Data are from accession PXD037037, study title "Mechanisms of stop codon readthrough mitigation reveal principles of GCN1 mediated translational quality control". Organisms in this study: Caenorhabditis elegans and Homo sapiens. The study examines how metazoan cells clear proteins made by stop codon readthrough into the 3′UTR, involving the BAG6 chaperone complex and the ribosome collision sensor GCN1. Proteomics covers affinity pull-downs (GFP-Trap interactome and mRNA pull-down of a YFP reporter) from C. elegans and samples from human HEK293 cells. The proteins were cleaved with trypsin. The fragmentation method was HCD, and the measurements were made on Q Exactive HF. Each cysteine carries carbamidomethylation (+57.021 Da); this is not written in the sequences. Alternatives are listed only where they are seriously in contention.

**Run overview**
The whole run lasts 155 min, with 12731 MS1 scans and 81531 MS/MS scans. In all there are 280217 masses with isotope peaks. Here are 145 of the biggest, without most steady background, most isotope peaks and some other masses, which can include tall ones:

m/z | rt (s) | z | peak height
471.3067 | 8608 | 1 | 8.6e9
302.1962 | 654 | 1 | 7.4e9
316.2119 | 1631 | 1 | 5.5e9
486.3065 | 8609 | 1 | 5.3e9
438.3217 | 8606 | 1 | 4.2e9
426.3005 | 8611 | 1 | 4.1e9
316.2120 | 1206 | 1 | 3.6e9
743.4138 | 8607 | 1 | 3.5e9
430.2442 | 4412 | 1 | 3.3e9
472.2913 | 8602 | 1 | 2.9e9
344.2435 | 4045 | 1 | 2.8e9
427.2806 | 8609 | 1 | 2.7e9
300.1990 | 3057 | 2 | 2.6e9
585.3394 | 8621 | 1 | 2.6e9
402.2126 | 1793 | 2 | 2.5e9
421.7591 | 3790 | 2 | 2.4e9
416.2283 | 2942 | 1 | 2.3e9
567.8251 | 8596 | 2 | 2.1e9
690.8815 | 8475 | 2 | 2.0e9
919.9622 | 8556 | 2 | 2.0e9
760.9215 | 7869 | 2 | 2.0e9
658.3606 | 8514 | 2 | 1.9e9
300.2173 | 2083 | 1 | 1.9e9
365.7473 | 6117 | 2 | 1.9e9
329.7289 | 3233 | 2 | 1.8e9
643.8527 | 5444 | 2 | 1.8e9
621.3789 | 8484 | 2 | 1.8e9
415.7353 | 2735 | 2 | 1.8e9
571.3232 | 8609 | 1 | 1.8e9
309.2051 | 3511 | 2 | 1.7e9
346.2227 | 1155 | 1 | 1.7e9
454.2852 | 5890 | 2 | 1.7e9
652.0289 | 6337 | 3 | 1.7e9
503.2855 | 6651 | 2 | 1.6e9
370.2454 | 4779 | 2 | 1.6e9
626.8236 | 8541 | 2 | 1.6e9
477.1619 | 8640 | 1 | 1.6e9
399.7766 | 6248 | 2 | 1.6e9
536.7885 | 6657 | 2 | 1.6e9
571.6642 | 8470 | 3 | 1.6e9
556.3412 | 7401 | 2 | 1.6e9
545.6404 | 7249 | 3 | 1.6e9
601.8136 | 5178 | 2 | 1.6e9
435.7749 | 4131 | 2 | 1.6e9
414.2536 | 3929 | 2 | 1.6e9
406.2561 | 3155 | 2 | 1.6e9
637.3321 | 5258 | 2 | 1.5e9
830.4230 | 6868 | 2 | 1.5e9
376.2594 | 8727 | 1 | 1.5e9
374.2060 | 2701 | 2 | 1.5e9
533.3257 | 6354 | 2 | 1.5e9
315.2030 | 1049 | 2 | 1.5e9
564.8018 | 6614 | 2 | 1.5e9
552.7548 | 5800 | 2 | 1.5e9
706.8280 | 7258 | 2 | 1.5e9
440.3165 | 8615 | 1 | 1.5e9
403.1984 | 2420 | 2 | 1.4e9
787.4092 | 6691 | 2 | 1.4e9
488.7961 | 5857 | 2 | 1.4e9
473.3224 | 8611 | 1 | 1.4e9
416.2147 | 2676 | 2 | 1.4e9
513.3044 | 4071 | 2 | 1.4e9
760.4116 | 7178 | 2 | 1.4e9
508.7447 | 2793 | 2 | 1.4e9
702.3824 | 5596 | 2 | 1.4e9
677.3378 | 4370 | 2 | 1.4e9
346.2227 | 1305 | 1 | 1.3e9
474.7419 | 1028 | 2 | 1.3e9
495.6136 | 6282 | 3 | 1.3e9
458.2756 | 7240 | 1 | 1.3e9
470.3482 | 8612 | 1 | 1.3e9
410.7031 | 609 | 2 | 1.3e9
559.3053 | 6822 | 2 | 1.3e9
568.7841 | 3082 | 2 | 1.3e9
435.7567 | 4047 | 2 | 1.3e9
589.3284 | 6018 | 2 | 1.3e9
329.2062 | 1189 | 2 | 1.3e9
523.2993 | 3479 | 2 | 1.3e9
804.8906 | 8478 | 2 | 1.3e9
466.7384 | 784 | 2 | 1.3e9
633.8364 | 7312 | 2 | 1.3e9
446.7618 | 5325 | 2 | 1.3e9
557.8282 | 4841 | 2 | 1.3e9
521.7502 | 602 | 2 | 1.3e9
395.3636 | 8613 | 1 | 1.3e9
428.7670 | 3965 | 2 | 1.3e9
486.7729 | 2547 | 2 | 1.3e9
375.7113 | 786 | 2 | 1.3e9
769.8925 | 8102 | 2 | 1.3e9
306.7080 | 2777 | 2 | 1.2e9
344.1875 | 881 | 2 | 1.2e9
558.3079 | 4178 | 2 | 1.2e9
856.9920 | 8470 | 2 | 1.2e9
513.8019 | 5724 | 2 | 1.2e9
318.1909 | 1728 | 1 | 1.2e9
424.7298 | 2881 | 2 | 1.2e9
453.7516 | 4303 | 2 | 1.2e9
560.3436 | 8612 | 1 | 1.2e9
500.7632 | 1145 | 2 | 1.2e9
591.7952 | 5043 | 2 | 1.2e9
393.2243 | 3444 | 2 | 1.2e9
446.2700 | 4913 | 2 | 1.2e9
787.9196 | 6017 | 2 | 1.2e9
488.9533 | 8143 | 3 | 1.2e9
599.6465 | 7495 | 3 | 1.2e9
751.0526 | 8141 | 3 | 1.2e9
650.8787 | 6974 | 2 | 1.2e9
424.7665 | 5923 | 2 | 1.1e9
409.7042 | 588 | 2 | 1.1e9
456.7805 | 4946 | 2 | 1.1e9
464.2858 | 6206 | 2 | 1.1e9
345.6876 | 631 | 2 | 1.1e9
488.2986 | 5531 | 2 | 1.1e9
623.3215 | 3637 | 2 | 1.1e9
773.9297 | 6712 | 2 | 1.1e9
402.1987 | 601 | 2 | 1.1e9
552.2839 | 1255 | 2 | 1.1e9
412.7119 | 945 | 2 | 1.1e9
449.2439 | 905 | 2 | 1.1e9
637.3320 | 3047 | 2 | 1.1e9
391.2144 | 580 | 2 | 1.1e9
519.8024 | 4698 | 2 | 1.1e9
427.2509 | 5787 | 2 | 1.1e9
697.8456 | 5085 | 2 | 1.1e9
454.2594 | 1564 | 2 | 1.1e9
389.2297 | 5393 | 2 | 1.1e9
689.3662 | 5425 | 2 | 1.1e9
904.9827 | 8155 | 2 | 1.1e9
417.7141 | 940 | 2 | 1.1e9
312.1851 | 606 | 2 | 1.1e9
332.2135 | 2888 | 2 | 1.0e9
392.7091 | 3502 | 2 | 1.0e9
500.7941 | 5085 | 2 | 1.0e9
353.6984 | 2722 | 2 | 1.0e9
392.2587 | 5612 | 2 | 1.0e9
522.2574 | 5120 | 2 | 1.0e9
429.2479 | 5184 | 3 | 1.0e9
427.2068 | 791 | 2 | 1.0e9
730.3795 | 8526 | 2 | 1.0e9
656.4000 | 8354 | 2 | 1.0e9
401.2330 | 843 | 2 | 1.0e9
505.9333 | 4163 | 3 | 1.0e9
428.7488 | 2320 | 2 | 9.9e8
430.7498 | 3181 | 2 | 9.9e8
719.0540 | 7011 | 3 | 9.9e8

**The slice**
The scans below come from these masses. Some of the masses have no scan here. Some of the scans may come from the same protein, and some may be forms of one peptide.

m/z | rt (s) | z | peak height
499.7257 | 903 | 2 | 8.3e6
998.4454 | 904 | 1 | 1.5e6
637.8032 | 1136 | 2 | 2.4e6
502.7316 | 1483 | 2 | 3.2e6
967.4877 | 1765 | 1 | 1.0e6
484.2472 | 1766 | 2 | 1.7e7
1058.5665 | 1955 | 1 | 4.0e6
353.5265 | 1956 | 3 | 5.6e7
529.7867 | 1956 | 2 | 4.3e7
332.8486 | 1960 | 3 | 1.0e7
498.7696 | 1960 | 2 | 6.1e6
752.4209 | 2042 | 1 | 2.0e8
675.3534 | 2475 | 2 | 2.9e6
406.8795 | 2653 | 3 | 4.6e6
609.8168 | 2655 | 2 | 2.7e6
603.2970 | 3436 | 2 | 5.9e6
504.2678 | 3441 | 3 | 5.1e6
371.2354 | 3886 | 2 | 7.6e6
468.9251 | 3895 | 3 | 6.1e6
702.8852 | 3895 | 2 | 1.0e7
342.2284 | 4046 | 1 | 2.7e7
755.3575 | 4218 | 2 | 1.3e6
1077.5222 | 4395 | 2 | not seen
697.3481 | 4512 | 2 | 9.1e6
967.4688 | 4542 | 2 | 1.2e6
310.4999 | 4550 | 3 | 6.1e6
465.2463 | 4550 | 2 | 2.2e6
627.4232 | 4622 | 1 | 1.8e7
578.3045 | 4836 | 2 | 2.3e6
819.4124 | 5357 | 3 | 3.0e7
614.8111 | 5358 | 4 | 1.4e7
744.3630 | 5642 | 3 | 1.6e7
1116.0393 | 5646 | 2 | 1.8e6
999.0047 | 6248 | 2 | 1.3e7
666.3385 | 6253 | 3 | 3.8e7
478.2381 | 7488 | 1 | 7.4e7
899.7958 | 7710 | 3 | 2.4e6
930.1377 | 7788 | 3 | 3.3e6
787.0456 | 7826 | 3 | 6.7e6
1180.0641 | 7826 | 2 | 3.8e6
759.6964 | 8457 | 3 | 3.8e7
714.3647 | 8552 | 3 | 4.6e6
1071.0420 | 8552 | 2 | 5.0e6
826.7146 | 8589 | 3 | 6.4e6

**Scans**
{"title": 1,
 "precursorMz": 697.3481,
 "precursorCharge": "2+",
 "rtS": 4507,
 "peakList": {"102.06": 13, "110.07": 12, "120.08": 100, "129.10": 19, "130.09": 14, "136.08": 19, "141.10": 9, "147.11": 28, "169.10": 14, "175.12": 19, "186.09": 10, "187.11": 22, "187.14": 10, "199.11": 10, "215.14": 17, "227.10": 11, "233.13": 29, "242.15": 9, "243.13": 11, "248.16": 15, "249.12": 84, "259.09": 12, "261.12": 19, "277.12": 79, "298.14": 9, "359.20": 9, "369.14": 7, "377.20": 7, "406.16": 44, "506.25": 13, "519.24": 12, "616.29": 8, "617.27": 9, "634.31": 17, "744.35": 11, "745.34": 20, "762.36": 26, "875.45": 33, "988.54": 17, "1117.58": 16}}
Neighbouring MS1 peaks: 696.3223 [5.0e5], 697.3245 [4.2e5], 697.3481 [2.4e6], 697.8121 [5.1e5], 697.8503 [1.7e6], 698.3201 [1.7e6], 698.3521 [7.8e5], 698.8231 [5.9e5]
Interpretation: FEELIQQEETK - almost certain
Peak annotations: 102.06 = E immonium; 120.08 = F immonium; 129.10 = y1-H2O; 130.09 = y1-NH3; 147.11 = y1; 215.14 = internal EL-CO; 242.15 = internal IQ; 243.13 = internal EL; 248.16 = y2; 249.12 = a2; 259.09 = internal EE; 277.12 = b2; 359.20 = y3-H2O; 377.20 = y3; 406.16 = b3; 506.25 = y4; 519.24 = b4; 617.27 = y5-NH3; 634.31 = y5; 744.35 = y6-H2O; 745.34 = y6-NH3; 762.36 = y6; 875.45 = y7; 988.54 = y8; 1117.58 = y9

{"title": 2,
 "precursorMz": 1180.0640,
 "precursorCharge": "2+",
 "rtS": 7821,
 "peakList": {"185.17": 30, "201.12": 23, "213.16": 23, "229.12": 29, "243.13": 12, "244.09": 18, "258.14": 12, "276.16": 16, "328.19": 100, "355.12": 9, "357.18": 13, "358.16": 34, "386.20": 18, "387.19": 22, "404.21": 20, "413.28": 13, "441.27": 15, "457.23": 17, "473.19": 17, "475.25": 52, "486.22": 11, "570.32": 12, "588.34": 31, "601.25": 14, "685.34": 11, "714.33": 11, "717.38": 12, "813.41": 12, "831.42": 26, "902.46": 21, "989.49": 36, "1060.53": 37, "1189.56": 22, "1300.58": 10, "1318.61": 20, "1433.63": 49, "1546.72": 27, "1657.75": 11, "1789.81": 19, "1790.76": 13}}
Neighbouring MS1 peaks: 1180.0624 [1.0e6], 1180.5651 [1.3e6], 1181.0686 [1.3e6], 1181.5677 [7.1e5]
Interpretation: VIDLEDQLDEEASANELAQEK - almost certain
Peak annotations: 185.17 = a2; 201.12 = internal ID-CO; 213.16 = b2; 229.12 = internal ID; 243.13 = internal LE; 244.09 = internal DQ; 258.14 = y2-H2O; 276.16 = y2; 328.19 = b3; 357.18 = internal DQL; 358.16 = internal DLE; 386.20 = y3-H2O; 387.19 = y3-NH3; 404.21 = y3; 413.28 = a4; 441.27 = b4; 473.19 = internal DLED; 475.25 = y4; 486.22 = internal LEDQ; 570.32 = b5; 588.34 = y5; 685.34 = b6; 717.38 = y6; 813.41 = b7; 831.42 = y7; 902.46 = y8; 989.49 = y9; 1060.53 = y10; 1189.56 = y11; 1300.58 = y12-H2O; 1318.61 = y12; 1433.63 = y13; 1546.72 = y14; 1657.75 = y15-NH3; 1789.81 = y16

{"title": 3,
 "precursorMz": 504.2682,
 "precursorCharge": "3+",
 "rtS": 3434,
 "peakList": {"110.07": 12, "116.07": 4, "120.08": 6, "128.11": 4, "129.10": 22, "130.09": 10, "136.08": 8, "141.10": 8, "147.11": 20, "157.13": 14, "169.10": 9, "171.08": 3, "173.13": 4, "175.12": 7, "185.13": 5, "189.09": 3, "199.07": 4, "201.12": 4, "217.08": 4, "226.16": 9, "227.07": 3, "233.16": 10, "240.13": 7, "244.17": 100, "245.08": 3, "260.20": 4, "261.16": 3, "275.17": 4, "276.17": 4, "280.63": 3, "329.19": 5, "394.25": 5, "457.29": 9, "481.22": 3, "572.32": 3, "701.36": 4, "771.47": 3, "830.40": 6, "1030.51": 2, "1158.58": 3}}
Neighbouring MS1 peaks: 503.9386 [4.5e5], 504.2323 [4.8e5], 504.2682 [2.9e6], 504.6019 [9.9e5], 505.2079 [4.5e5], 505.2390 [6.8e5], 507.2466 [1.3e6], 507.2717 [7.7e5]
Interpretation: PAAIGASLEEDGPRK - almost certain
Peak annotations: 129.10 = y1-H2O; 130.09 = y1-NH3; 141.10 = a2; 147.11 = y1; 169.10 = b2; 240.13 = b3; 457.29 = y4; 572.32 = y5; 701.36 = y6; 830.40 = y7; 1030.51 = y9; 1158.58 = y11

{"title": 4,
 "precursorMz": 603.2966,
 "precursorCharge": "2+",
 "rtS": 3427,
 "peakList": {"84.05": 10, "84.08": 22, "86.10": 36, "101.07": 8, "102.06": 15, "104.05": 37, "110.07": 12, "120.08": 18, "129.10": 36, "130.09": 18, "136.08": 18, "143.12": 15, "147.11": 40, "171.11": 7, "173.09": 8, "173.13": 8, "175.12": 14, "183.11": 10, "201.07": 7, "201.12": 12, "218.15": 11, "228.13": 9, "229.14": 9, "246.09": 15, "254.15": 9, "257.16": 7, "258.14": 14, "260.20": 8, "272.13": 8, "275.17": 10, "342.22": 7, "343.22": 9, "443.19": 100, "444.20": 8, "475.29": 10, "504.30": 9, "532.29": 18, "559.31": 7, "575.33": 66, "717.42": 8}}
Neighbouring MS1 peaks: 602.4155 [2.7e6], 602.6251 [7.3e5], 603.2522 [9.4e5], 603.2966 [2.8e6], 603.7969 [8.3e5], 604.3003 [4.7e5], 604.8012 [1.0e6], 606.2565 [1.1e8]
Interpretation: MNNELESIQK - almost certain
Peak annotations: 84.05 = E-H2O immonium; 84.08 = K-NH3 immonium; 86.10 = L/I immonium; 101.07 = Q immonium; 102.06 = E immonium; 104.05 = M immonium; 129.10 = y1-H2O; 130.09 = y1-NH3; 147.11 = y1; 246.09 = b2; 257.16 = y2-H2O; 258.14 = y2-NH3; 275.17 = y2; 475.29 = y4; 717.42 = y6

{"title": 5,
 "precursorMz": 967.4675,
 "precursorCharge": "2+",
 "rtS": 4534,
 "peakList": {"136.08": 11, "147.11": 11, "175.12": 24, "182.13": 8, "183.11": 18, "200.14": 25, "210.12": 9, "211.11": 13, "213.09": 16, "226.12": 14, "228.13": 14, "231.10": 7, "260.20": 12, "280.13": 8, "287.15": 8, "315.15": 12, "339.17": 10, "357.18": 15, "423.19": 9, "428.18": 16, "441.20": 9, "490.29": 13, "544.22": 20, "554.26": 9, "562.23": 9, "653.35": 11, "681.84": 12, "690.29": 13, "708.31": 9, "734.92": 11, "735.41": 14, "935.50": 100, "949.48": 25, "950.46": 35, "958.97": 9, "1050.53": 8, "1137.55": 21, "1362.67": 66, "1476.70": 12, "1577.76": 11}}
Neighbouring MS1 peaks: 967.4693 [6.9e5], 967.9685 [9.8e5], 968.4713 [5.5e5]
Interpretation: QVETNPQSDPSQFTTVR - almost certain
Peak annotations: 175.12 = y1; 200.14 = a2; 210.12 = b2-H2O; 211.11 = b2-NH3; 213.09 = internal DP; 226.12 = internal PQ; 228.13 = b2; 231.10 = internal ET; 339.17 = b3-H2O; 357.18 = b3; 428.18 = internal PQSD; 441.20 = b4-NH3; 554.26 = b5-H2O; 681.84 = y12++; 935.50 = y8; 1050.53 = y9; 1137.55 = y10; 1362.67 = y12; 1476.70 = y13; 1577.76 = y14

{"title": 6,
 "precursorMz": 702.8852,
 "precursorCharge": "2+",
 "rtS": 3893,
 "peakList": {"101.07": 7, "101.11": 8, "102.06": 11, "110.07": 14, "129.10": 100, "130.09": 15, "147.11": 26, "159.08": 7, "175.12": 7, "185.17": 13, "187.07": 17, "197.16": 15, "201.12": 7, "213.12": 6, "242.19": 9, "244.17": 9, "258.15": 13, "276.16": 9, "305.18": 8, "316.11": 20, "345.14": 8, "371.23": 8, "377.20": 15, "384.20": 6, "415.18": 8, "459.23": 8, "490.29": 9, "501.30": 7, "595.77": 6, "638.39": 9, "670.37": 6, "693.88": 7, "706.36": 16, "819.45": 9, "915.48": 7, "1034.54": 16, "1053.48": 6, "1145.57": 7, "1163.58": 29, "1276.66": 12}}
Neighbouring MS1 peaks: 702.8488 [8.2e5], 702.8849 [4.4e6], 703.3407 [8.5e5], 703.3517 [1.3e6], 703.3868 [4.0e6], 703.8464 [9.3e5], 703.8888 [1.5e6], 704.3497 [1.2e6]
Interpretation: KIESQISELTEK - almost certain
Peak annotations: 101.07 = Q immonium; 101.11 = a1; 102.06 = E immonium; 129.10 = y1-H2O; 130.09 = y1-NH3; 147.11 = y1; 201.12 = internal IS; 242.19 = b2; 258.15 = y2-H2O; 276.16 = y2; 345.14 = internal ESQ; 371.23 = b3; 377.20 = y3; 490.29 = y4; 693.88 = p-H2O++; 706.36 = y6; 819.45 = y7; 915.48 = b8; 1034.54 = y9; 1145.57 = y10-H2O; 1163.58 = y10; 1276.66 = y11

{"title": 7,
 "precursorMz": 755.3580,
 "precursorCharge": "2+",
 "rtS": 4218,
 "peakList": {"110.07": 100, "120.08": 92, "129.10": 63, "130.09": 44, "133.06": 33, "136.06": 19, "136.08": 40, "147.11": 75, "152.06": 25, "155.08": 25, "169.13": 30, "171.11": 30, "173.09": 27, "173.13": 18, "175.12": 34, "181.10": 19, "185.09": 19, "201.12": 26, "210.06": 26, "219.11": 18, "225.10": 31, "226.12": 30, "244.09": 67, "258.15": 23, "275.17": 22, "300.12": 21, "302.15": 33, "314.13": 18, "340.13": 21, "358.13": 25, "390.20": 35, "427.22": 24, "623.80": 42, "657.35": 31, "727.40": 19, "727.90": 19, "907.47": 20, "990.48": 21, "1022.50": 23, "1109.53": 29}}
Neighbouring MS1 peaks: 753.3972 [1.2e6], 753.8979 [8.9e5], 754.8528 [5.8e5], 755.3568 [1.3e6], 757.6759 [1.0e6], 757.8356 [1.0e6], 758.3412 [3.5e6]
Interpretation: ATFAEDGTVEVN[Deamidated]GAK - more likely than not
Peak annotations: 120.08 = F immonium; 129.10 = y1-H2O; 130.09 = y1-NH3; 147.11 = y1; 155.08 = b2-H2O; 173.09 = b2; 201.12 = y2-NH3; 244.09 = internal N[Deamidated]GA; 258.15 = y3-NH3; 275.17 = y3; 302.15 = b3-H2O; 390.20 = y4; 990.48 = y10

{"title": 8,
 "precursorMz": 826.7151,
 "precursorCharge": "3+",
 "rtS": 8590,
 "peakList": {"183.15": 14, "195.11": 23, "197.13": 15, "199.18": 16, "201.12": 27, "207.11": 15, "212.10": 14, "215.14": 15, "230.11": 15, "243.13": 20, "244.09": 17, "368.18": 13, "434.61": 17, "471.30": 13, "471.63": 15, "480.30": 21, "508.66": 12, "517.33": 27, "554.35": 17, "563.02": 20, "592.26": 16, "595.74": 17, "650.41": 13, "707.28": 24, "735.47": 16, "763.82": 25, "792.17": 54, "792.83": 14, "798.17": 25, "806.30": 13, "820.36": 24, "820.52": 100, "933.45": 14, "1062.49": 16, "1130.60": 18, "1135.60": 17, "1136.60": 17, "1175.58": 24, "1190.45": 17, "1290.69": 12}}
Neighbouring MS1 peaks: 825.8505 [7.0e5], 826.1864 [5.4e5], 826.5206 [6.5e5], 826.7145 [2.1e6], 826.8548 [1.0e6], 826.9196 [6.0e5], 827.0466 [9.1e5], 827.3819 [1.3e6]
Interpretation: M[Oxidation]AENENLENEILEILDNDSEK - highly likely
Peak annotations: 592.26 = y5; 707.28 = y6; 820.36 = y7; 933.45 = y8; 1062.49 = y9; 1175.58 = y10; 1190.45 = b10

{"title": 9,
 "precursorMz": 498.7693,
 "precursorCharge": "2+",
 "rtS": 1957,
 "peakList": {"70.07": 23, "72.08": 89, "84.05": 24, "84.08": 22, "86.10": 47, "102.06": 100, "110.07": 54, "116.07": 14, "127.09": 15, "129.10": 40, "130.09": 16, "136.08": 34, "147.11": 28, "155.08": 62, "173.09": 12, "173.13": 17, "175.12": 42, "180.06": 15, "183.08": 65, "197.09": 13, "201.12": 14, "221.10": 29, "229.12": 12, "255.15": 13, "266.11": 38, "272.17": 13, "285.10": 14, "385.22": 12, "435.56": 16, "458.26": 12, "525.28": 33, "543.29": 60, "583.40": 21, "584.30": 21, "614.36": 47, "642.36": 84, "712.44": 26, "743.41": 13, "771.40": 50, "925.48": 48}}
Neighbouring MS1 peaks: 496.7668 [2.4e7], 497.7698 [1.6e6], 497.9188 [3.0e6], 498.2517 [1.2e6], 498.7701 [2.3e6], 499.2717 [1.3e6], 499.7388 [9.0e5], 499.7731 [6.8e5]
Interpretation: M[Oxidation]HEVIVPR - almost certain
Peak annotations: 70.07 = P immonium; 72.08 = V immonium; 84.05 = E-H2O immonium; 86.10 = L/I immonium; 102.06 = E immonium; 110.07 = H immonium; 175.12 = y1; 221.10 = b2-CH4SO; 255.15 = y2-NH3; 272.17 = y2; 285.10 = b2; 583.40 = y5; 712.44 = y6

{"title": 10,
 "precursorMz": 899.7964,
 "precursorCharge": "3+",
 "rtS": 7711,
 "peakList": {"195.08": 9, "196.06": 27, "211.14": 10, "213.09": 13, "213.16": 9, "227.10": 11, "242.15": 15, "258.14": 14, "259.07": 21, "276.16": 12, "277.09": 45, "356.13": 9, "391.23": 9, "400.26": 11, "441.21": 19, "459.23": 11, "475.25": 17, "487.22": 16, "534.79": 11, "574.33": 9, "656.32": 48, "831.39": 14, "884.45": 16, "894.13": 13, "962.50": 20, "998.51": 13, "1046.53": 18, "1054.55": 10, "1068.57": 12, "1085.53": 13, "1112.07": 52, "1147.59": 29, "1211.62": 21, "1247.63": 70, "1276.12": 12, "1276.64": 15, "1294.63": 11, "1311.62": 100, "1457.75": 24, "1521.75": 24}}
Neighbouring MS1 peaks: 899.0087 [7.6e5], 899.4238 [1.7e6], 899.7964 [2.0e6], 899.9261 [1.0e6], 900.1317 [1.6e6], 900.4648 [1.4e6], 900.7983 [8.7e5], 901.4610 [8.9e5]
Interpretation: IRQLEEDLAVAVEARDDALDAQEK - highly likely
Peak annotations: 242.15 = internal AVA; 258.14 = y2-H2O; 276.16 = y2; 475.25 = y4; 534.79 = b9++; 884.45 = b7; 894.13 = p-NH3+++; 962.50 = b17++; 1054.55 = b19++; 1068.57 = b9; 1112.07 = b20++; 1147.59 = b21++; 1211.62 = b22++; 1276.12 = b23++

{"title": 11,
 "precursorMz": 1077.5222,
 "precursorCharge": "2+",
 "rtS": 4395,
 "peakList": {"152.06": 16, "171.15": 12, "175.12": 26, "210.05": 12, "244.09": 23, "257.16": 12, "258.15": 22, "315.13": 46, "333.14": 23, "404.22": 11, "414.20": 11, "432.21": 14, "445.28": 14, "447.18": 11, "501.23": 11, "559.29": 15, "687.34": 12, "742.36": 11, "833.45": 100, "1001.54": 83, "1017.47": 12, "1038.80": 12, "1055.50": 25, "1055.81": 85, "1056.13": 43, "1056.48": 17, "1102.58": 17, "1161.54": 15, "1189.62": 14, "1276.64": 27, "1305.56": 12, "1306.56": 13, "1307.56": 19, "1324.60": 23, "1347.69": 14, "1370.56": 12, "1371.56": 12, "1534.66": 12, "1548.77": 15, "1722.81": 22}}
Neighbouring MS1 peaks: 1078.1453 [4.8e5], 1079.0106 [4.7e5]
Interpretation: SSSAVSSSNASSTPAPGSFAVQK - highly likely
Peak annotations: 244.09 = b3-H2O; 257.16 = y2-H2O; 258.15 = y2-NH3; 315.13 = b4-H2O; 333.14 = b4; 414.20 = b5-H2O; 432.21 = b5; 445.28 = y4; 501.23 = b6-H2O; 559.29 = internal PGSFAV; 833.45 = y8; 1001.54 = y10; 1102.58 = y11; 1189.62 = y12; 1276.64 = y13; 1347.69 = y14; 1548.77 = y16; 1722.81 = y18

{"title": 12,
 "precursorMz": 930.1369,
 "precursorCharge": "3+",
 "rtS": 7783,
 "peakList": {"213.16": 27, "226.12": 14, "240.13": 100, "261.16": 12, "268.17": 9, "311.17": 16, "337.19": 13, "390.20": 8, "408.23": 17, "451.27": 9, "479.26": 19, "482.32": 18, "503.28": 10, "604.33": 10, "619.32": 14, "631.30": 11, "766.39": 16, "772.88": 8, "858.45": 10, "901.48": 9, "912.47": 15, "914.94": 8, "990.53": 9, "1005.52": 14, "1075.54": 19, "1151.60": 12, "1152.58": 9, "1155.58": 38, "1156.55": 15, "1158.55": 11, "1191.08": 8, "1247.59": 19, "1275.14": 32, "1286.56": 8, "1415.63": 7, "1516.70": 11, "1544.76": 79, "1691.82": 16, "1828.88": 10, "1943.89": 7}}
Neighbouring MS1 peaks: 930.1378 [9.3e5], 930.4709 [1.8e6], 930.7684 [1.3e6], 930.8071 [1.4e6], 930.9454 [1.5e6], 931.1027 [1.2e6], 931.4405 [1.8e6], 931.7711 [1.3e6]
Interpretation: PAAPAAPAVVDHFPSLGDSSSSSSAPPLR - highly likely
Peak annotations: 240.13 = b3; 268.17 = internal PAV; 311.17 = internal AAPA; 337.19 = b4; 408.23 = b5; 451.27 = a6; 479.26 = b6; 619.32 = internal PAVVDH; 772.88 = y16++; 901.48 = y9; 914.94 = y18++; 1075.54 = y11; 1155.58 = y23++; 1191.08 = y24++; 1247.59 = y13; 1275.14 = y26++; 1544.76 = y16; 1691.82 = y17; 1828.88 = y18; 1943.89 = y19

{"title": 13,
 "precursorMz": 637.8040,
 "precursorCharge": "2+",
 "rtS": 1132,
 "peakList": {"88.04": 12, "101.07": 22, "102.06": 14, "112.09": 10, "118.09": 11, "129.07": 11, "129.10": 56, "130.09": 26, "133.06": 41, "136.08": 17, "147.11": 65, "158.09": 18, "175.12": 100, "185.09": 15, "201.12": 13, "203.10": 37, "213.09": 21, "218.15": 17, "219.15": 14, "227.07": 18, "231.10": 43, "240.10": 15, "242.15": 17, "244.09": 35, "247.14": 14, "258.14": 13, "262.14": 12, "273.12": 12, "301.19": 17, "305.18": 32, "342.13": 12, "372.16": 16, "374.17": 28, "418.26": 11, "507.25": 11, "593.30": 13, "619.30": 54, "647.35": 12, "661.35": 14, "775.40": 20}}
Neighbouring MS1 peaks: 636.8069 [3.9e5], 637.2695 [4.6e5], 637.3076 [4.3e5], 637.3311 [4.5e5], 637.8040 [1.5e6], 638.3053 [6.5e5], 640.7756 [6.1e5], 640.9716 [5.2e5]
Interpretation: DQQQNDQLSAK - almost certain
Peak annotations: 88.04 = a1; 101.07 = Q immonium; 129.10 = y1-H2O; 130.09 = y1-NH3; 147.11 = y1; 201.12 = y2-NH3; 218.15 = y2; 227.07 = b2-NH3; 244.09 = b2; 305.18 = y3; 372.16 = b3; 418.26 = y4; 507.25 = y9-H2O++; 661.35 = y6; 775.40 = y7

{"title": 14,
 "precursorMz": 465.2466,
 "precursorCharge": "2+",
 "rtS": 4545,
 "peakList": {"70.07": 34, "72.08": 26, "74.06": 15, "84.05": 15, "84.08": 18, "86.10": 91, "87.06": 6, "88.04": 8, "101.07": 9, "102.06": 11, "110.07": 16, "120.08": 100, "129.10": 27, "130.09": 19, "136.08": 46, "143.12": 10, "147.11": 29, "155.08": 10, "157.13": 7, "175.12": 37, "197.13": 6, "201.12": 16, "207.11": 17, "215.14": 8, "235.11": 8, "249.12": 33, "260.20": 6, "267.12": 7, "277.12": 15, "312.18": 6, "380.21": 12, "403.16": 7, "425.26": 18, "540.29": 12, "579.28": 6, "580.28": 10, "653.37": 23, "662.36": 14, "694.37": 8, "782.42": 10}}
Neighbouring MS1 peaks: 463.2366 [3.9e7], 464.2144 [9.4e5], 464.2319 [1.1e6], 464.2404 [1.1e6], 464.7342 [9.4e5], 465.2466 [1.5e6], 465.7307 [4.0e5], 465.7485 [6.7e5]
Interpretation: FELDLHR - almost certain
Peak annotations: 84.05 = E-H2O immonium; 86.10 = L/I immonium; 88.04 = D immonium; 102.06 = E immonium; 110.07 = H immonium; 120.08 = F immonium; 175.12 = y1; 249.12 = a2; 277.12 = b2; 312.18 = y2; 425.26 = y3; 540.29 = y4; 653.37 = y5; 782.42 = y6

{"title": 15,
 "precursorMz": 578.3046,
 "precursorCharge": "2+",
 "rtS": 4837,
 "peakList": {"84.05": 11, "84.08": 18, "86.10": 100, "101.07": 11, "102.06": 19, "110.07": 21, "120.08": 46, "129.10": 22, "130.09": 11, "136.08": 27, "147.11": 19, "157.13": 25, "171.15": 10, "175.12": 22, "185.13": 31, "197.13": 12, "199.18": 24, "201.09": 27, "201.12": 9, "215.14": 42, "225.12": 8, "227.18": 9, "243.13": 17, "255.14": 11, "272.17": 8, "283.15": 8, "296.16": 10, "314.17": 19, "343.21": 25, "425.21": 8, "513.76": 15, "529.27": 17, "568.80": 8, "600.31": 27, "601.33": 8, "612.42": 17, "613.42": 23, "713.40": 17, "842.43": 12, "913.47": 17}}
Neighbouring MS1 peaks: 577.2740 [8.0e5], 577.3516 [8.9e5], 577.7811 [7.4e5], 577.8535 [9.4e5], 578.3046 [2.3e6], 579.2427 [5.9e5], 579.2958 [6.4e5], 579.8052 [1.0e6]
Interpretation: ELAELAADAPR - almost certain
Peak annotations: 84.05 = E-H2O immonium; 86.10 = L/I immonium; 102.06 = a1; 157.13 = internal LA-CO; 175.12 = y1; 185.13 = internal LA; 201.09 = internal AE; 215.14 = a2; 225.12 = b2-H2O; 243.13 = b2; 255.14 = y2-NH3; 272.17 = y2; 296.16 = b3-H2O; 314.17 = b3; 343.21 = y3; 529.27 = y5; 600.31 = y6; 713.40 = y7; 842.43 = y8; 913.47 = y9

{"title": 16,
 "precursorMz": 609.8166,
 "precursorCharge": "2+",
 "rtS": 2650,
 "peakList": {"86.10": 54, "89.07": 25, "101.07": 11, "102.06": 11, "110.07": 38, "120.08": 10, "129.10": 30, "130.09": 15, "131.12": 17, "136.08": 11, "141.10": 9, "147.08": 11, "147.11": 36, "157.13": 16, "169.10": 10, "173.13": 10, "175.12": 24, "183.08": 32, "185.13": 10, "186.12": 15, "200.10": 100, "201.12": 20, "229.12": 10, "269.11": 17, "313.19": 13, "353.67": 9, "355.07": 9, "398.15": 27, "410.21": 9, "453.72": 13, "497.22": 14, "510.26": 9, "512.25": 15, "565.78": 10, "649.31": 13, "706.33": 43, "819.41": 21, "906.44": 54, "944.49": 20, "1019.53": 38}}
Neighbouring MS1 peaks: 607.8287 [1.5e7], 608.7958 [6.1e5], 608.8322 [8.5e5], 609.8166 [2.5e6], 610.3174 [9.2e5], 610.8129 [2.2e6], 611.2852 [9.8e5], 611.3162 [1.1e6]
Interpretation: AQLSLGHSYSR - almost certain
Peak annotations: 86.10 = L/I immonium; 101.07 = Q immonium; 110.07 = H immonium; 136.08 = Y immonium; 173.13 = internal LS-CO; 175.12 = y1; 183.08 = b2-NH3; 200.10 = b2; 201.12 = internal LS; 313.19 = b3; 353.67 = y6++; 410.21 = y7++; 453.72 = y8++; 510.26 = y9++; 512.25 = y4; 565.78 = y10-NH3++; 649.31 = y5; 706.33 = y6; 819.41 = y7; 906.44 = y8; 1019.53 = y9

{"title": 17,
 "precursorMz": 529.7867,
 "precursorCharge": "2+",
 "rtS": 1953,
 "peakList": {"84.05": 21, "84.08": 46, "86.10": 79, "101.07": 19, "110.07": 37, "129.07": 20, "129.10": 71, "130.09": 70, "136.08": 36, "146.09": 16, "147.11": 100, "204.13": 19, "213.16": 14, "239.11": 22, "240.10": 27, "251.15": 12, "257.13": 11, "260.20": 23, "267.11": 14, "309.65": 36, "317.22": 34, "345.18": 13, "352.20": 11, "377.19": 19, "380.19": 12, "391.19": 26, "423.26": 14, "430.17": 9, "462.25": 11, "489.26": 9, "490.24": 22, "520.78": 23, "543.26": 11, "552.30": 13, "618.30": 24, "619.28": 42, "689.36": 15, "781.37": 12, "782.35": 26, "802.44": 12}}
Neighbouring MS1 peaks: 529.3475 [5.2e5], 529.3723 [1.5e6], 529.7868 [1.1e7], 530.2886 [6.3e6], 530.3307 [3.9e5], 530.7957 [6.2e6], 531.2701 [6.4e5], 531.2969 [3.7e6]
Interpretation: QQLHEYIK - almost certain
Peak annotations: 84.05 = E-H2O immonium; 84.08 = K-NH3 immonium; 86.10 = L/I immonium; 101.07 = a1; 110.07 = H immonium; 129.10 = y1-H2O; 130.09 = y1-NH3; 136.08 = Y immonium; 147.11 = y1; 239.11 = b2-H2O; 240.10 = b2-NH3; 251.15 = internal LH; 257.13 = b2; 260.20 = y2; 267.11 = internal HE; 309.65 = b5-H2O++; 345.18 = y5++; 352.20 = b3-H2O; 380.19 = internal LHE; 391.19 = b6-H2O++; 423.26 = y3; 430.17 = internal HEY; 489.26 = b4-H2O; 490.24 = b4-NH3; 520.78 = p-H2O++; 543.26 = internal LHEY; 552.30 = y4; 618.30 = b5-H2O; 619.28 = b5-NH3; 689.36 = y5; 781.37 = b6-H2O; 782.35 = b6-NH3; 802.44 = y6

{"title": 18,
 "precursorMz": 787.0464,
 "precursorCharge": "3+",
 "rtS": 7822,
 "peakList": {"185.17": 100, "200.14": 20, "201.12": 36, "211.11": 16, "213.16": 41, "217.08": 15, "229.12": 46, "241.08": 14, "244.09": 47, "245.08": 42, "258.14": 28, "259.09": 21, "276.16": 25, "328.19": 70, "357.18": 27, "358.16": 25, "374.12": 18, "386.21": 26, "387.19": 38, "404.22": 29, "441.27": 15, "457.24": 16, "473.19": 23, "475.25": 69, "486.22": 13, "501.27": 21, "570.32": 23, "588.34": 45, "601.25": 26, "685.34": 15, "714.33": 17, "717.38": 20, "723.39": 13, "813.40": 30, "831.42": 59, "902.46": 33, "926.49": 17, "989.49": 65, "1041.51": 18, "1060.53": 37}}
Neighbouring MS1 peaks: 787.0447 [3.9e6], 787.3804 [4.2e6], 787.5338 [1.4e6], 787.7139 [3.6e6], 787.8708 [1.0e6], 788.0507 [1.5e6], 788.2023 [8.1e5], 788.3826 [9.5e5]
Same neutral mass as scan 2, at another charge and at about the same time. Shared peaks include that scan's y3, y4, y5, y6, y7, y8, y9 and y10.
Interpretation: VIDLEDQLDEEASANELAQEK - almost certain
Peak annotations: 185.17 = a2; 201.12 = internal ID-CO; 213.16 = b2; 217.08 = internal ED-CO; 229.12 = internal ID; 241.08 = internal EE-H2O; 244.09 = internal DQ; 245.08 = internal ED; 258.14 = y2-H2O; 259.09 = internal EE; 276.16 = y2; 328.19 = b3; 357.18 = internal DQL; 358.16 = internal DLE; 374.12 = internal DEE; 386.21 = y3-H2O; 387.19 = y3-NH3; 404.22 = y3; 441.27 = b4; 473.19 = internal DLED; 475.25 = y4; 486.22 = internal LEDQ; 570.32 = b5; 588.34 = y5; 685.34 = b6; 717.38 = y6; 813.40 = b7; 831.42 = y7; 902.46 = y8; 926.49 = b8; 989.49 = y9; 1041.51 = b9; 1060.53 = y10

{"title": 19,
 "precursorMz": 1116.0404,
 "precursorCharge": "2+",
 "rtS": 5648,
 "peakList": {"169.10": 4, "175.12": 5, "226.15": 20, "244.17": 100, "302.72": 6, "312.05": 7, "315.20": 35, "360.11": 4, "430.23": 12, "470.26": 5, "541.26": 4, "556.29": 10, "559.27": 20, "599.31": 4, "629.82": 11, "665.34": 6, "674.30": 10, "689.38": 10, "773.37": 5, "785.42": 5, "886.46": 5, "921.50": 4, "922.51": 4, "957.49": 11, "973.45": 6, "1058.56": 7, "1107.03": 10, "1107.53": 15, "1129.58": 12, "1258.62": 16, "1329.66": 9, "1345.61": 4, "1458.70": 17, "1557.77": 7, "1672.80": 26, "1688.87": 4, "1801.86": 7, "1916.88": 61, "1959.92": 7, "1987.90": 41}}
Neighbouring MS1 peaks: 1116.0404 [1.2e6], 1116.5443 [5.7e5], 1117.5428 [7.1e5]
Interpretation: RLAEESVTATAEAEVDEDAPK - almost certain
Peak annotations: 169.10 = internal AP; 226.15 = y2-H2O; 244.17 = y2; 315.20 = y3; 360.11 = internal DED; 430.23 = y4; 541.26 = y5-H2O; 556.29 = b11-H2O++; 559.27 = y5; 599.31 = b5; 629.82 = b12++; 665.34 = b13++; 674.30 = y6; 773.37 = y7; 785.42 = b7; 886.46 = b8; 957.49 = b9; 973.45 = y9; 1058.56 = b10; 1107.03 = p-H2O++; 1107.53 = p-NH3++; 1129.58 = b11; 1258.62 = b12; 1329.66 = b13; 1345.61 = y13; 1458.70 = b14; 1557.77 = b15; 1672.80 = b16; 1801.86 = b17; 1916.88 = b18; 1959.92 = a19; 1987.90 = b19

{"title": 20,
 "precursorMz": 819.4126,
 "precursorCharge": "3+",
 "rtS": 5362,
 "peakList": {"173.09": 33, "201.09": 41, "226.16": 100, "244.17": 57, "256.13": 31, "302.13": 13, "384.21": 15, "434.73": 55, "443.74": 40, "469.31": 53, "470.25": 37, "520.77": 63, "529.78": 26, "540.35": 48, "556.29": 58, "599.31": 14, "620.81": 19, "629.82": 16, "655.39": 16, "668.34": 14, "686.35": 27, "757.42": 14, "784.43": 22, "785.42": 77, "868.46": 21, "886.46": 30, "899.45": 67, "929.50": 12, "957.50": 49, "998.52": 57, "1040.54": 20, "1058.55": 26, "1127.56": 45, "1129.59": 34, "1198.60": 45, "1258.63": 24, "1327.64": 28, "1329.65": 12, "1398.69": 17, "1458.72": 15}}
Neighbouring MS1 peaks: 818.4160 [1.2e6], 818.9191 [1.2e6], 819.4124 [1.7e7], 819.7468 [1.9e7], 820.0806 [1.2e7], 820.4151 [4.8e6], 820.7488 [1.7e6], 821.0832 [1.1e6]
Compared with scan 19, this peptide measures about 225.15 Da heavier. The peaks in common include that scan's b9, b10, b11, b12, b12++, b13, b14 and y2. Shifted by that mass: scan 19's y3 to 540.35 (y5 here), y4 to 655.39 (y6 here), y5 to 784.43 (y7 here), y6 to 899.45 (y8 here), y7 to 998.52 (y9 here).
Interpretation: RLAEESVTATAEAEVDEDAPKPK - almost certain
Peak annotations: 173.09 = internal TA; 201.09 = internal AE; 226.16 = y2-H2O; 244.17 = y2; 302.13 = internal TAE; 384.21 = b7-H2O++; 434.73 = b8-H2O++; 443.74 = b8++; 469.31 = y4; 470.25 = b9-H2O++; 520.77 = b10-H2O++; 529.78 = b10++; 540.35 = y5; 556.29 = b11-H2O++; 599.31 = b5; 620.81 = b12-H2O++; 629.82 = b12++; 655.39 = y6; 668.34 = b6-H2O; 686.35 = b6; 757.42 = a7; 784.43 = y7; 785.42 = b7; 868.46 = b8-H2O; 886.46 = b8; 899.45 = y8; 929.50 = a9; 957.50 = b9; 998.52 = y9; 1040.54 = b10-H2O; 1058.55 = b10; 1127.56 = y10; 1129.59 = b11; 1198.60 = y11; 1258.63 = b12; 1327.64 = y12; 1329.65 = b13; 1398.69 = y13; 1458.72 = b14

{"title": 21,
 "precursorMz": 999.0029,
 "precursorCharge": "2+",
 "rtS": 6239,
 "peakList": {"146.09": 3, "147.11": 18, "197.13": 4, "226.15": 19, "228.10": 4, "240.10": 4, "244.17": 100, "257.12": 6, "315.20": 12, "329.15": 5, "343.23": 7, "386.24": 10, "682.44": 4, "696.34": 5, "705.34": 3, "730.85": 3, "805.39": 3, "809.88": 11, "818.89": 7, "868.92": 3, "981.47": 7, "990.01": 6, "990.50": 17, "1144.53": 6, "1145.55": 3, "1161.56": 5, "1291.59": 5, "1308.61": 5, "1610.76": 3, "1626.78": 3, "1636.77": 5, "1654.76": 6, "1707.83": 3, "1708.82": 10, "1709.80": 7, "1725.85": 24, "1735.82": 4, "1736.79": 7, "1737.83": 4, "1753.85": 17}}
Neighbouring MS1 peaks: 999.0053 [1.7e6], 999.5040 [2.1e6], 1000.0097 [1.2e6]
Interpretation: QQVEDRLEYFTSGTVPK - highly likely
Peak annotations: 147.11 = y1; 197.13 = internal VP; 226.15 = y2-H2O; 240.10 = b2-NH3; 244.17 = y2; 257.12 = b2; 343.23 = y3; 696.34 = b11-H2O++; 705.34 = b11++; 818.89 = b14-H2O++; 868.92 = b15-NH3++; 981.47 = b8-NH3; 990.01 = p-H2O++; 990.50 = p-NH3++; 1144.53 = b9-NH3; 1161.56 = b9; 1291.59 = b10-NH3; 1308.61 = b10; 1626.78 = a14; 1636.77 = b14-H2O; 1654.76 = b14; 1725.85 = a15; 1735.82 = b15-H2O; 1736.79 = b15-NH3; 1753.85 = b15

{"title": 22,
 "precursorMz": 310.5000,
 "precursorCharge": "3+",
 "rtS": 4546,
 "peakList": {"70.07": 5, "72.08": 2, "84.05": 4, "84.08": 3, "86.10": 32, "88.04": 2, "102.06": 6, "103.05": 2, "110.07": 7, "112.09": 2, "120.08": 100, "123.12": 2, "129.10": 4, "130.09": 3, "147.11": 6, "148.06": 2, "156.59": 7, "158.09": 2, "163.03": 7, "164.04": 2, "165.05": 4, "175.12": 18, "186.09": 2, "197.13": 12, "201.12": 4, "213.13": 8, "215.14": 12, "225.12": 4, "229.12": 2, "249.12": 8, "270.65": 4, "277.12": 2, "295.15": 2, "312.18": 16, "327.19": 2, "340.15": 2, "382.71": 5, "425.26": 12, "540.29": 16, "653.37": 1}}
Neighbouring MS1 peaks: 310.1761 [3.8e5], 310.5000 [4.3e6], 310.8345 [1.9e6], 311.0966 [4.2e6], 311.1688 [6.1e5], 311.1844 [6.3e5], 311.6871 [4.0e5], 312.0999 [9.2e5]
The same neutral mass as scan 14, at another charge and at about the same time. Recurring here: that scan's b2, y1, y2, y3, y4 and y5.
Interpretation: FELDLHR - almost certain
Peak annotations: 84.05 = E-H2O immonium; 86.10 = L/I immonium; 88.04 = D immonium; 102.06 = E immonium; 110.07 = H immonium; 112.09 = R-NH3 immonium; 120.08 = F immonium; 156.59 = y2++; 158.09 = y1-NH3; 175.12 = y1; 201.12 = internal LD-CO; 213.13 = y3++; 229.12 = internal LD; 249.12 = a2; 270.65 = y4++; 277.12 = b2; 295.15 = y2-NH3; 312.18 = y2; 327.19 = y5++; 382.71 = y6-H2O++; 425.26 = y3; 540.29 = y4; 653.37 = y5

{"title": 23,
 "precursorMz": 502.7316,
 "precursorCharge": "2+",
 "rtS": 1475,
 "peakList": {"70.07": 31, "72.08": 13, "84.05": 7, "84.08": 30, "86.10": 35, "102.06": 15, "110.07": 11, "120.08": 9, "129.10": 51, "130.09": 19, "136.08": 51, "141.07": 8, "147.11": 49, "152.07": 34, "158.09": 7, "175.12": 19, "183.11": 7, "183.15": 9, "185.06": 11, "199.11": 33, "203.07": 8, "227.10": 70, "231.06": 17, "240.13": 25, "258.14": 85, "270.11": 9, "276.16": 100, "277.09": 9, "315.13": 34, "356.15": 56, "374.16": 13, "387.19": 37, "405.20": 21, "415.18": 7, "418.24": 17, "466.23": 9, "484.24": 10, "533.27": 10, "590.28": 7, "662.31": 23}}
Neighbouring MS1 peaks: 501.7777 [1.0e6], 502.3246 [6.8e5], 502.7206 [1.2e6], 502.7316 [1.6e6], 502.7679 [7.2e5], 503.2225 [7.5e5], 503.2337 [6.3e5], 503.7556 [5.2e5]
Interpretation: DDALDAQEK - almost certain
Peak annotations: 84.05 = E-H2O immonium; 84.08 = K-NH3 immonium; 86.10 = L/I immonium; 102.06 = E immonium; 129.10 = y1-H2O; 130.09 = y1-NH3; 147.11 = y1; 203.07 = a2; 231.06 = b2; 258.14 = y2-H2O; 276.16 = y2; 387.19 = y3-NH3; 415.18 = b4; 590.28 = y5

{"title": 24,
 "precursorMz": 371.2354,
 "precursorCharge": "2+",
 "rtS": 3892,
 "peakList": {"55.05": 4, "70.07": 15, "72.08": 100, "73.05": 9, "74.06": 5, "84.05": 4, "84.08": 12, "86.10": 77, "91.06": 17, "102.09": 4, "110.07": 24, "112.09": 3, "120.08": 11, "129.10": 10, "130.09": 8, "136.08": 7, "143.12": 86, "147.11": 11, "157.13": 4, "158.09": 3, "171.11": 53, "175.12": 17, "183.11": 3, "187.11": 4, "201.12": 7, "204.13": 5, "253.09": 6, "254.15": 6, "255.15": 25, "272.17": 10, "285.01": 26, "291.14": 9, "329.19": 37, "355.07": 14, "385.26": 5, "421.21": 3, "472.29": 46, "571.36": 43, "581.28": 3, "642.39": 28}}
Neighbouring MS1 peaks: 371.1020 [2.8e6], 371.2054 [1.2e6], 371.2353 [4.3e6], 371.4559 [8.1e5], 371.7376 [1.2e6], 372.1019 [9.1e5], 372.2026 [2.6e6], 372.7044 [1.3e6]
Interpretation: VAVSLPR - almost certain
Peak annotations: 70.07 = P immonium; 72.08 = V immonium; 86.10 = L/I immonium; 112.09 = R-NH3 immonium; 143.12 = a2; 158.09 = y1-NH3; 171.11 = b2; 175.12 = y1; 183.11 = internal SL-H2O; 187.11 = internal VS; 201.12 = internal SL; 255.15 = y2-NH3; 272.17 = y2; 385.26 = y3; 472.29 = y4; 571.36 = y5; 642.39 = y6

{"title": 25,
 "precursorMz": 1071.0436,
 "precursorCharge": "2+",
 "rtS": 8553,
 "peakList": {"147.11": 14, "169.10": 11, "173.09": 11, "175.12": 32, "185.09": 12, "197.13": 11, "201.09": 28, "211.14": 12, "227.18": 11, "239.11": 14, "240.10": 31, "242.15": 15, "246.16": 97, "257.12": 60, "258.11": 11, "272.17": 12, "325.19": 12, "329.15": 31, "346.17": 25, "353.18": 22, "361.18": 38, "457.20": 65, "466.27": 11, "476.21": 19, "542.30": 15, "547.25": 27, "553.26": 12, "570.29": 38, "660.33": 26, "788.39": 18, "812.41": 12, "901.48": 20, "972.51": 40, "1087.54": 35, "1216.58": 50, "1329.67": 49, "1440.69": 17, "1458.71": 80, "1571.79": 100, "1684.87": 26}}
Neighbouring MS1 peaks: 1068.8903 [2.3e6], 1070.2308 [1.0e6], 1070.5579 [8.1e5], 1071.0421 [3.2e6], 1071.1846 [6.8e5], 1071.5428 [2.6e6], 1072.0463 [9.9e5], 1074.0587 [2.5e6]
Interpretation: AEQQIIELEDALQLADDAR - almost certain
Peak annotations: 173.09 = a2; 175.12 = y1; 201.09 = b2; 227.18 = internal II; 240.10 = internal EQ-H2O; 242.15 = internal QI; 246.16 = y2; 257.12 = internal QQ; 258.11 = internal EQ; 329.15 = b3; 361.18 = y3; 457.20 = b4; 476.21 = y4; 542.30 = a5; 547.25 = y5; 553.26 = b5-NH3; 570.29 = b5; 660.33 = y6; 788.39 = y7; 812.41 = b7; 901.48 = y8; 972.51 = y9; 1087.54 = y10; 1216.58 = y11; 1329.67 = y12; 1440.69 = y13-H2O; 1458.71 = y13; 1571.79 = y14; 1684.87 = y15

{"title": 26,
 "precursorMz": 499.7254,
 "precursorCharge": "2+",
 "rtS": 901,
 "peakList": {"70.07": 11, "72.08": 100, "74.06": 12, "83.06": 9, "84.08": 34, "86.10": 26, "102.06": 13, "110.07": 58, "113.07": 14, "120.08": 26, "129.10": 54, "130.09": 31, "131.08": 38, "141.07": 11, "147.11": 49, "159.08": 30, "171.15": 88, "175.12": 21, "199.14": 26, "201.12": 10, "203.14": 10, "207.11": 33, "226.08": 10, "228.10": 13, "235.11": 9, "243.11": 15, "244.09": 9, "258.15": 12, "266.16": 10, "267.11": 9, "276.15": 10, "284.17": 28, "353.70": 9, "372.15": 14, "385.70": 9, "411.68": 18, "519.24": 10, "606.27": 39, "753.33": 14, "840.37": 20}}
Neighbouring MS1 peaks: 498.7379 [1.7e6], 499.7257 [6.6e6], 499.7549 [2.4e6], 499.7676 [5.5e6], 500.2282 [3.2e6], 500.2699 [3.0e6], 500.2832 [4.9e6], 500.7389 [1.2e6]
Interpretation: ASSFSNEEK - almost certain
Peak annotations: 84.08 = K-NH3 immonium; 102.06 = E immonium; 120.08 = F immonium; 129.10 = y1-H2O; 130.09 = y1-NH3; 131.08 = a2; 141.07 = b2-H2O; 147.11 = y1; 159.08 = b2; 228.10 = b3-H2O; 258.15 = y2-H2O; 276.15 = y2; 411.68 = y7-H2O++; 519.24 = y4; 606.27 = y5; 753.33 = y6; 840.37 = y7

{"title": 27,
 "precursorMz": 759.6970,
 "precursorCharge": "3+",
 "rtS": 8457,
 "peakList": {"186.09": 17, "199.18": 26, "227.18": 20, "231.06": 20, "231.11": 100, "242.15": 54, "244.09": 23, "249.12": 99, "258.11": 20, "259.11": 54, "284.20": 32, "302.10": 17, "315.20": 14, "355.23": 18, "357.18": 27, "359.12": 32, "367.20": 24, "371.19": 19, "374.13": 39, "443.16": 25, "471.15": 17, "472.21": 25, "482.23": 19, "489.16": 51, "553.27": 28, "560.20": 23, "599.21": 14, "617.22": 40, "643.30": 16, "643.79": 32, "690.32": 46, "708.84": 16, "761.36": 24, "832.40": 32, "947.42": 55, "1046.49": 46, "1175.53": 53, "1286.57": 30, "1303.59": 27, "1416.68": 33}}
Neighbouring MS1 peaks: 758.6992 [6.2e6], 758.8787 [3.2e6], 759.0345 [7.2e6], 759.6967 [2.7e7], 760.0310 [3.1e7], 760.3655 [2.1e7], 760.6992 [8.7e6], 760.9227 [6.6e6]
Interpretation: EFDDAGLILQEVDAAHADGYK - almost certain
Peak annotations: 199.18 = internal LI-CO; 227.18 = internal LI; 231.06 = internal DD; 242.15 = internal LQ; 244.09 = internal DAG; 249.12 = a2; 258.11 = internal QE; 259.11 = b2-H2O; 284.20 = internal GLI; 302.10 = internal DDA; 355.23 = internal ILQ; 357.18 = internal QEV; 359.12 = internal DDAG; 367.20 = y3; 371.19 = internal LQE; 374.13 = b3-H2O; 472.21 = internal QEVD; 482.23 = y4; 489.16 = b4-H2O; 553.27 = y5; 560.20 = b5-H2O; 617.22 = b6-H2O; 643.30 = y12-H2O++; 643.79 = y12-NH3++; 690.32 = y6; 708.84 = y13++; 761.36 = y7; 832.40 = y8; 947.42 = y9; 1046.49 = y10; 1175.53 = y11; 1286.57 = y12-NH3; 1303.59 = y12; 1416.68 = y13

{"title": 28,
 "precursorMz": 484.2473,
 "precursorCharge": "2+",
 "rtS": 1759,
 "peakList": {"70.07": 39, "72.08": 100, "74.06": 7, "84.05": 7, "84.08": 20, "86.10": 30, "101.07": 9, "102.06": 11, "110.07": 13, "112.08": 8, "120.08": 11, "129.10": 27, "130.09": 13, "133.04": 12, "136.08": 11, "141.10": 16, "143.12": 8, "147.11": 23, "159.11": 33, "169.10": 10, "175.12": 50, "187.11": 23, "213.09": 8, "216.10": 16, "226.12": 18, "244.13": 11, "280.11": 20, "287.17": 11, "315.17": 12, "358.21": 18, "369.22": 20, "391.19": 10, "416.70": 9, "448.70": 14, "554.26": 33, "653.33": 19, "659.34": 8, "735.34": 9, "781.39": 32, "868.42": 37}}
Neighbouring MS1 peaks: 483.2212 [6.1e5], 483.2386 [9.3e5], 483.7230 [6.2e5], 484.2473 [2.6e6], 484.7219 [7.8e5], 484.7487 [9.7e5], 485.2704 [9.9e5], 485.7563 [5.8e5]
Interpretation: VSGAVYTDR - almost certain
Peak annotations: 72.08 = V immonium; 74.06 = T immonium; 136.08 = Y immonium; 159.11 = a2; 169.10 = b2-H2O; 175.12 = y1; 187.11 = b2; 216.10 = internal SGA; 226.12 = b3-H2O; 244.13 = b3; 287.17 = a4; 315.17 = b4; 391.19 = y3; 554.26 = y4; 653.33 = y5; 781.39 = y7; 868.42 = y8

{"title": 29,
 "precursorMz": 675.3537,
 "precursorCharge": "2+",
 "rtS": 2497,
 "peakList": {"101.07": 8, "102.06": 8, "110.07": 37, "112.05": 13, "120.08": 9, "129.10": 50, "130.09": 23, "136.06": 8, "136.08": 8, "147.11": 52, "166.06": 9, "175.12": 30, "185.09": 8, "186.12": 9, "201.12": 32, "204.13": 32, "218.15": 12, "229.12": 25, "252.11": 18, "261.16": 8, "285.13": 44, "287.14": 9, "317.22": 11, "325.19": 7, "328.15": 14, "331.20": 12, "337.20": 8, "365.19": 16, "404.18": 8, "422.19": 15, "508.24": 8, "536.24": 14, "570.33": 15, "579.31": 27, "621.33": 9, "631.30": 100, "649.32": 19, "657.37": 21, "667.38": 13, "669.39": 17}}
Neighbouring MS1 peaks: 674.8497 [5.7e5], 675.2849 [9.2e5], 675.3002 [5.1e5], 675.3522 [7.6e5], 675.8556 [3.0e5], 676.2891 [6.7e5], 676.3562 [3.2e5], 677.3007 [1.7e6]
Interpretation: no peptide assigned

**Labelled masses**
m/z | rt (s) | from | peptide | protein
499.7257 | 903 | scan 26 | ASSFSNEEK | nmy-2
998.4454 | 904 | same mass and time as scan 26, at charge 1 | ASSFSNEEK | nmy-2
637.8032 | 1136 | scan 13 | DQQQNDQLSAK | F44B9.2
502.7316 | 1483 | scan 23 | DDALDAQEK | nmy-2
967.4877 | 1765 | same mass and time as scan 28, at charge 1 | VSGAVYTDR | spl-1
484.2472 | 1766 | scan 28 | VSGAVYTDR | spl-1
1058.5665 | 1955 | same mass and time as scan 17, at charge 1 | QQLHEYIK | nol-56
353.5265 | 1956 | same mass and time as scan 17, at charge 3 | QQLHEYIK | nol-56
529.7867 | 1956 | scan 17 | QQLHEYIK | nol-56
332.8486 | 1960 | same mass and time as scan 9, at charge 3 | M[Oxidation]HEVIVPR | mrpl-17
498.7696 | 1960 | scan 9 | M[Oxidation]HEVIVPR | mrpl-17
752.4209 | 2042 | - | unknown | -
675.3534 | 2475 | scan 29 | unknown | -
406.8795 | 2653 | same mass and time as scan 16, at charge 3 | AQLSLGHSYSR | nol-56
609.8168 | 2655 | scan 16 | AQLSLGHSYSR | nol-56
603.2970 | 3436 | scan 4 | MNNELESIQK | nmy-2
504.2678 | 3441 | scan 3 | PAAIGASLEEDGPRK | sart-3
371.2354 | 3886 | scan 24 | VAVSLPR | mrpl-17
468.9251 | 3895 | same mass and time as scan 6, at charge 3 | KIESQISELTEK | nmy-2
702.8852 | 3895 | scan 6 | KIESQISELTEK | nmy-2
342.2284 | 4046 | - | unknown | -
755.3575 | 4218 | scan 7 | ATFAEDGTVEVN[Deamidated]GAK (uncertain) | gsr-1, if the peptide is right
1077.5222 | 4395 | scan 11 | SSSAVSSSNASSTPAPGSFAVQK | sart-3
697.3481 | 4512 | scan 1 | FEELIQQEETK | sart-3
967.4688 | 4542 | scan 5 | QVETNPQSDPSQFTTVR | znf-598
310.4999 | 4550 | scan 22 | FELDLHR | znf-598
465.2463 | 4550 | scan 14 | FELDLHR | znf-598
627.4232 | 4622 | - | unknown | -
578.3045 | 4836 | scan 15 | ELAELAADAPR | F44B9.2
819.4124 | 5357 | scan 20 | RLAEESVTATAEAEVDEDAPKPK | nol-56
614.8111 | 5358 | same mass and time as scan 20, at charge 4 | RLAEESVTATAEAEVDEDAPKPK | nol-56
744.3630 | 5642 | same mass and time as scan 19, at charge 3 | RLAEESVTATAEAEVDEDAPK | nol-56
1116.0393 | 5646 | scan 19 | RLAEESVTATAEAEVDEDAPK | nol-56
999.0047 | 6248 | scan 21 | QQVEDRLEYFTSGTVPK | nol-56
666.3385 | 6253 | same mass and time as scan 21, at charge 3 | QQVEDRLEYFTSGTVPK | nol-56
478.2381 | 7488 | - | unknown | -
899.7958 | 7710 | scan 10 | IRQLEEDLAVAVEARDDALDAQEK | nmy-2
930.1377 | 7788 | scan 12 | PAAPAAPAVVDHFPSLGDSSSSSSAPPLR | znf-598
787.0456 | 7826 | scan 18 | VIDLEDQLDEEASANELAQEK | nmy-2
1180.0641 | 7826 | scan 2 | VIDLEDQLDEEASANELAQEK | nmy-2
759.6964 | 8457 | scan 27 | EFDDAGLILQEVDAAHADGYK | nol-56
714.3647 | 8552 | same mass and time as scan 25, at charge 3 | AEQQIIELEDALQLADDAR | nmy-2
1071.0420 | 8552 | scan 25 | AEQQIIELEDALQLADDAR | nmy-2
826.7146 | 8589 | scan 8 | M[Oxidation]AENENLENEILEILDNDSEK | nol-56

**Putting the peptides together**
- Scans 1, 3 and 11: 3 peptides of Spliceosome associated factor 3, U4/U6 recycling protein (sart-3, Q17430). These scans cover residues 236-246, 562-584 and 771-785 of its 836 residues.
- Scans 2, 4, 6, 10, 18, 23, 25 and 26: 7 peptides of Non-muscle myosin heavy chain II (nmy-2, Q22869). These scans cover residues 1295-1304, 1348-1371, 1552-1570, 1629-1640, 1730-1738 and 1745-1765 of its 2003 residues.
- Scans 5, 12, 14 and 22: 3 peptides of RING-type E3 ubiquitin transferase (znf-598, A0A5K1ICF1). These scans cover residues 328-334, 389-405 and 453-481 of its 927 residues.
- Scans 8, 16, 17, 19, 20, 21 and 27: 7 peptides of Nucleolar protein 56 (nol-56, Q21276). These scans cover residues 23-43, 147-157, 226-246, 285-292, 405-421 and 454-476 of its 486 residues.
- Scans 9 and 24: 2 peptides of Large ribosomal subunit protein bL17m (mrpl-17, Q9N3F3). These scans cover residues 6-12 and 101-108 of its 194 residues.
- Scans 13 and 15: 2 peptides of Uncharacterized protein F44B9.2 (F44B9.2, P34423). These scans cover residues 132-142 and 198-208 of its 503 residues.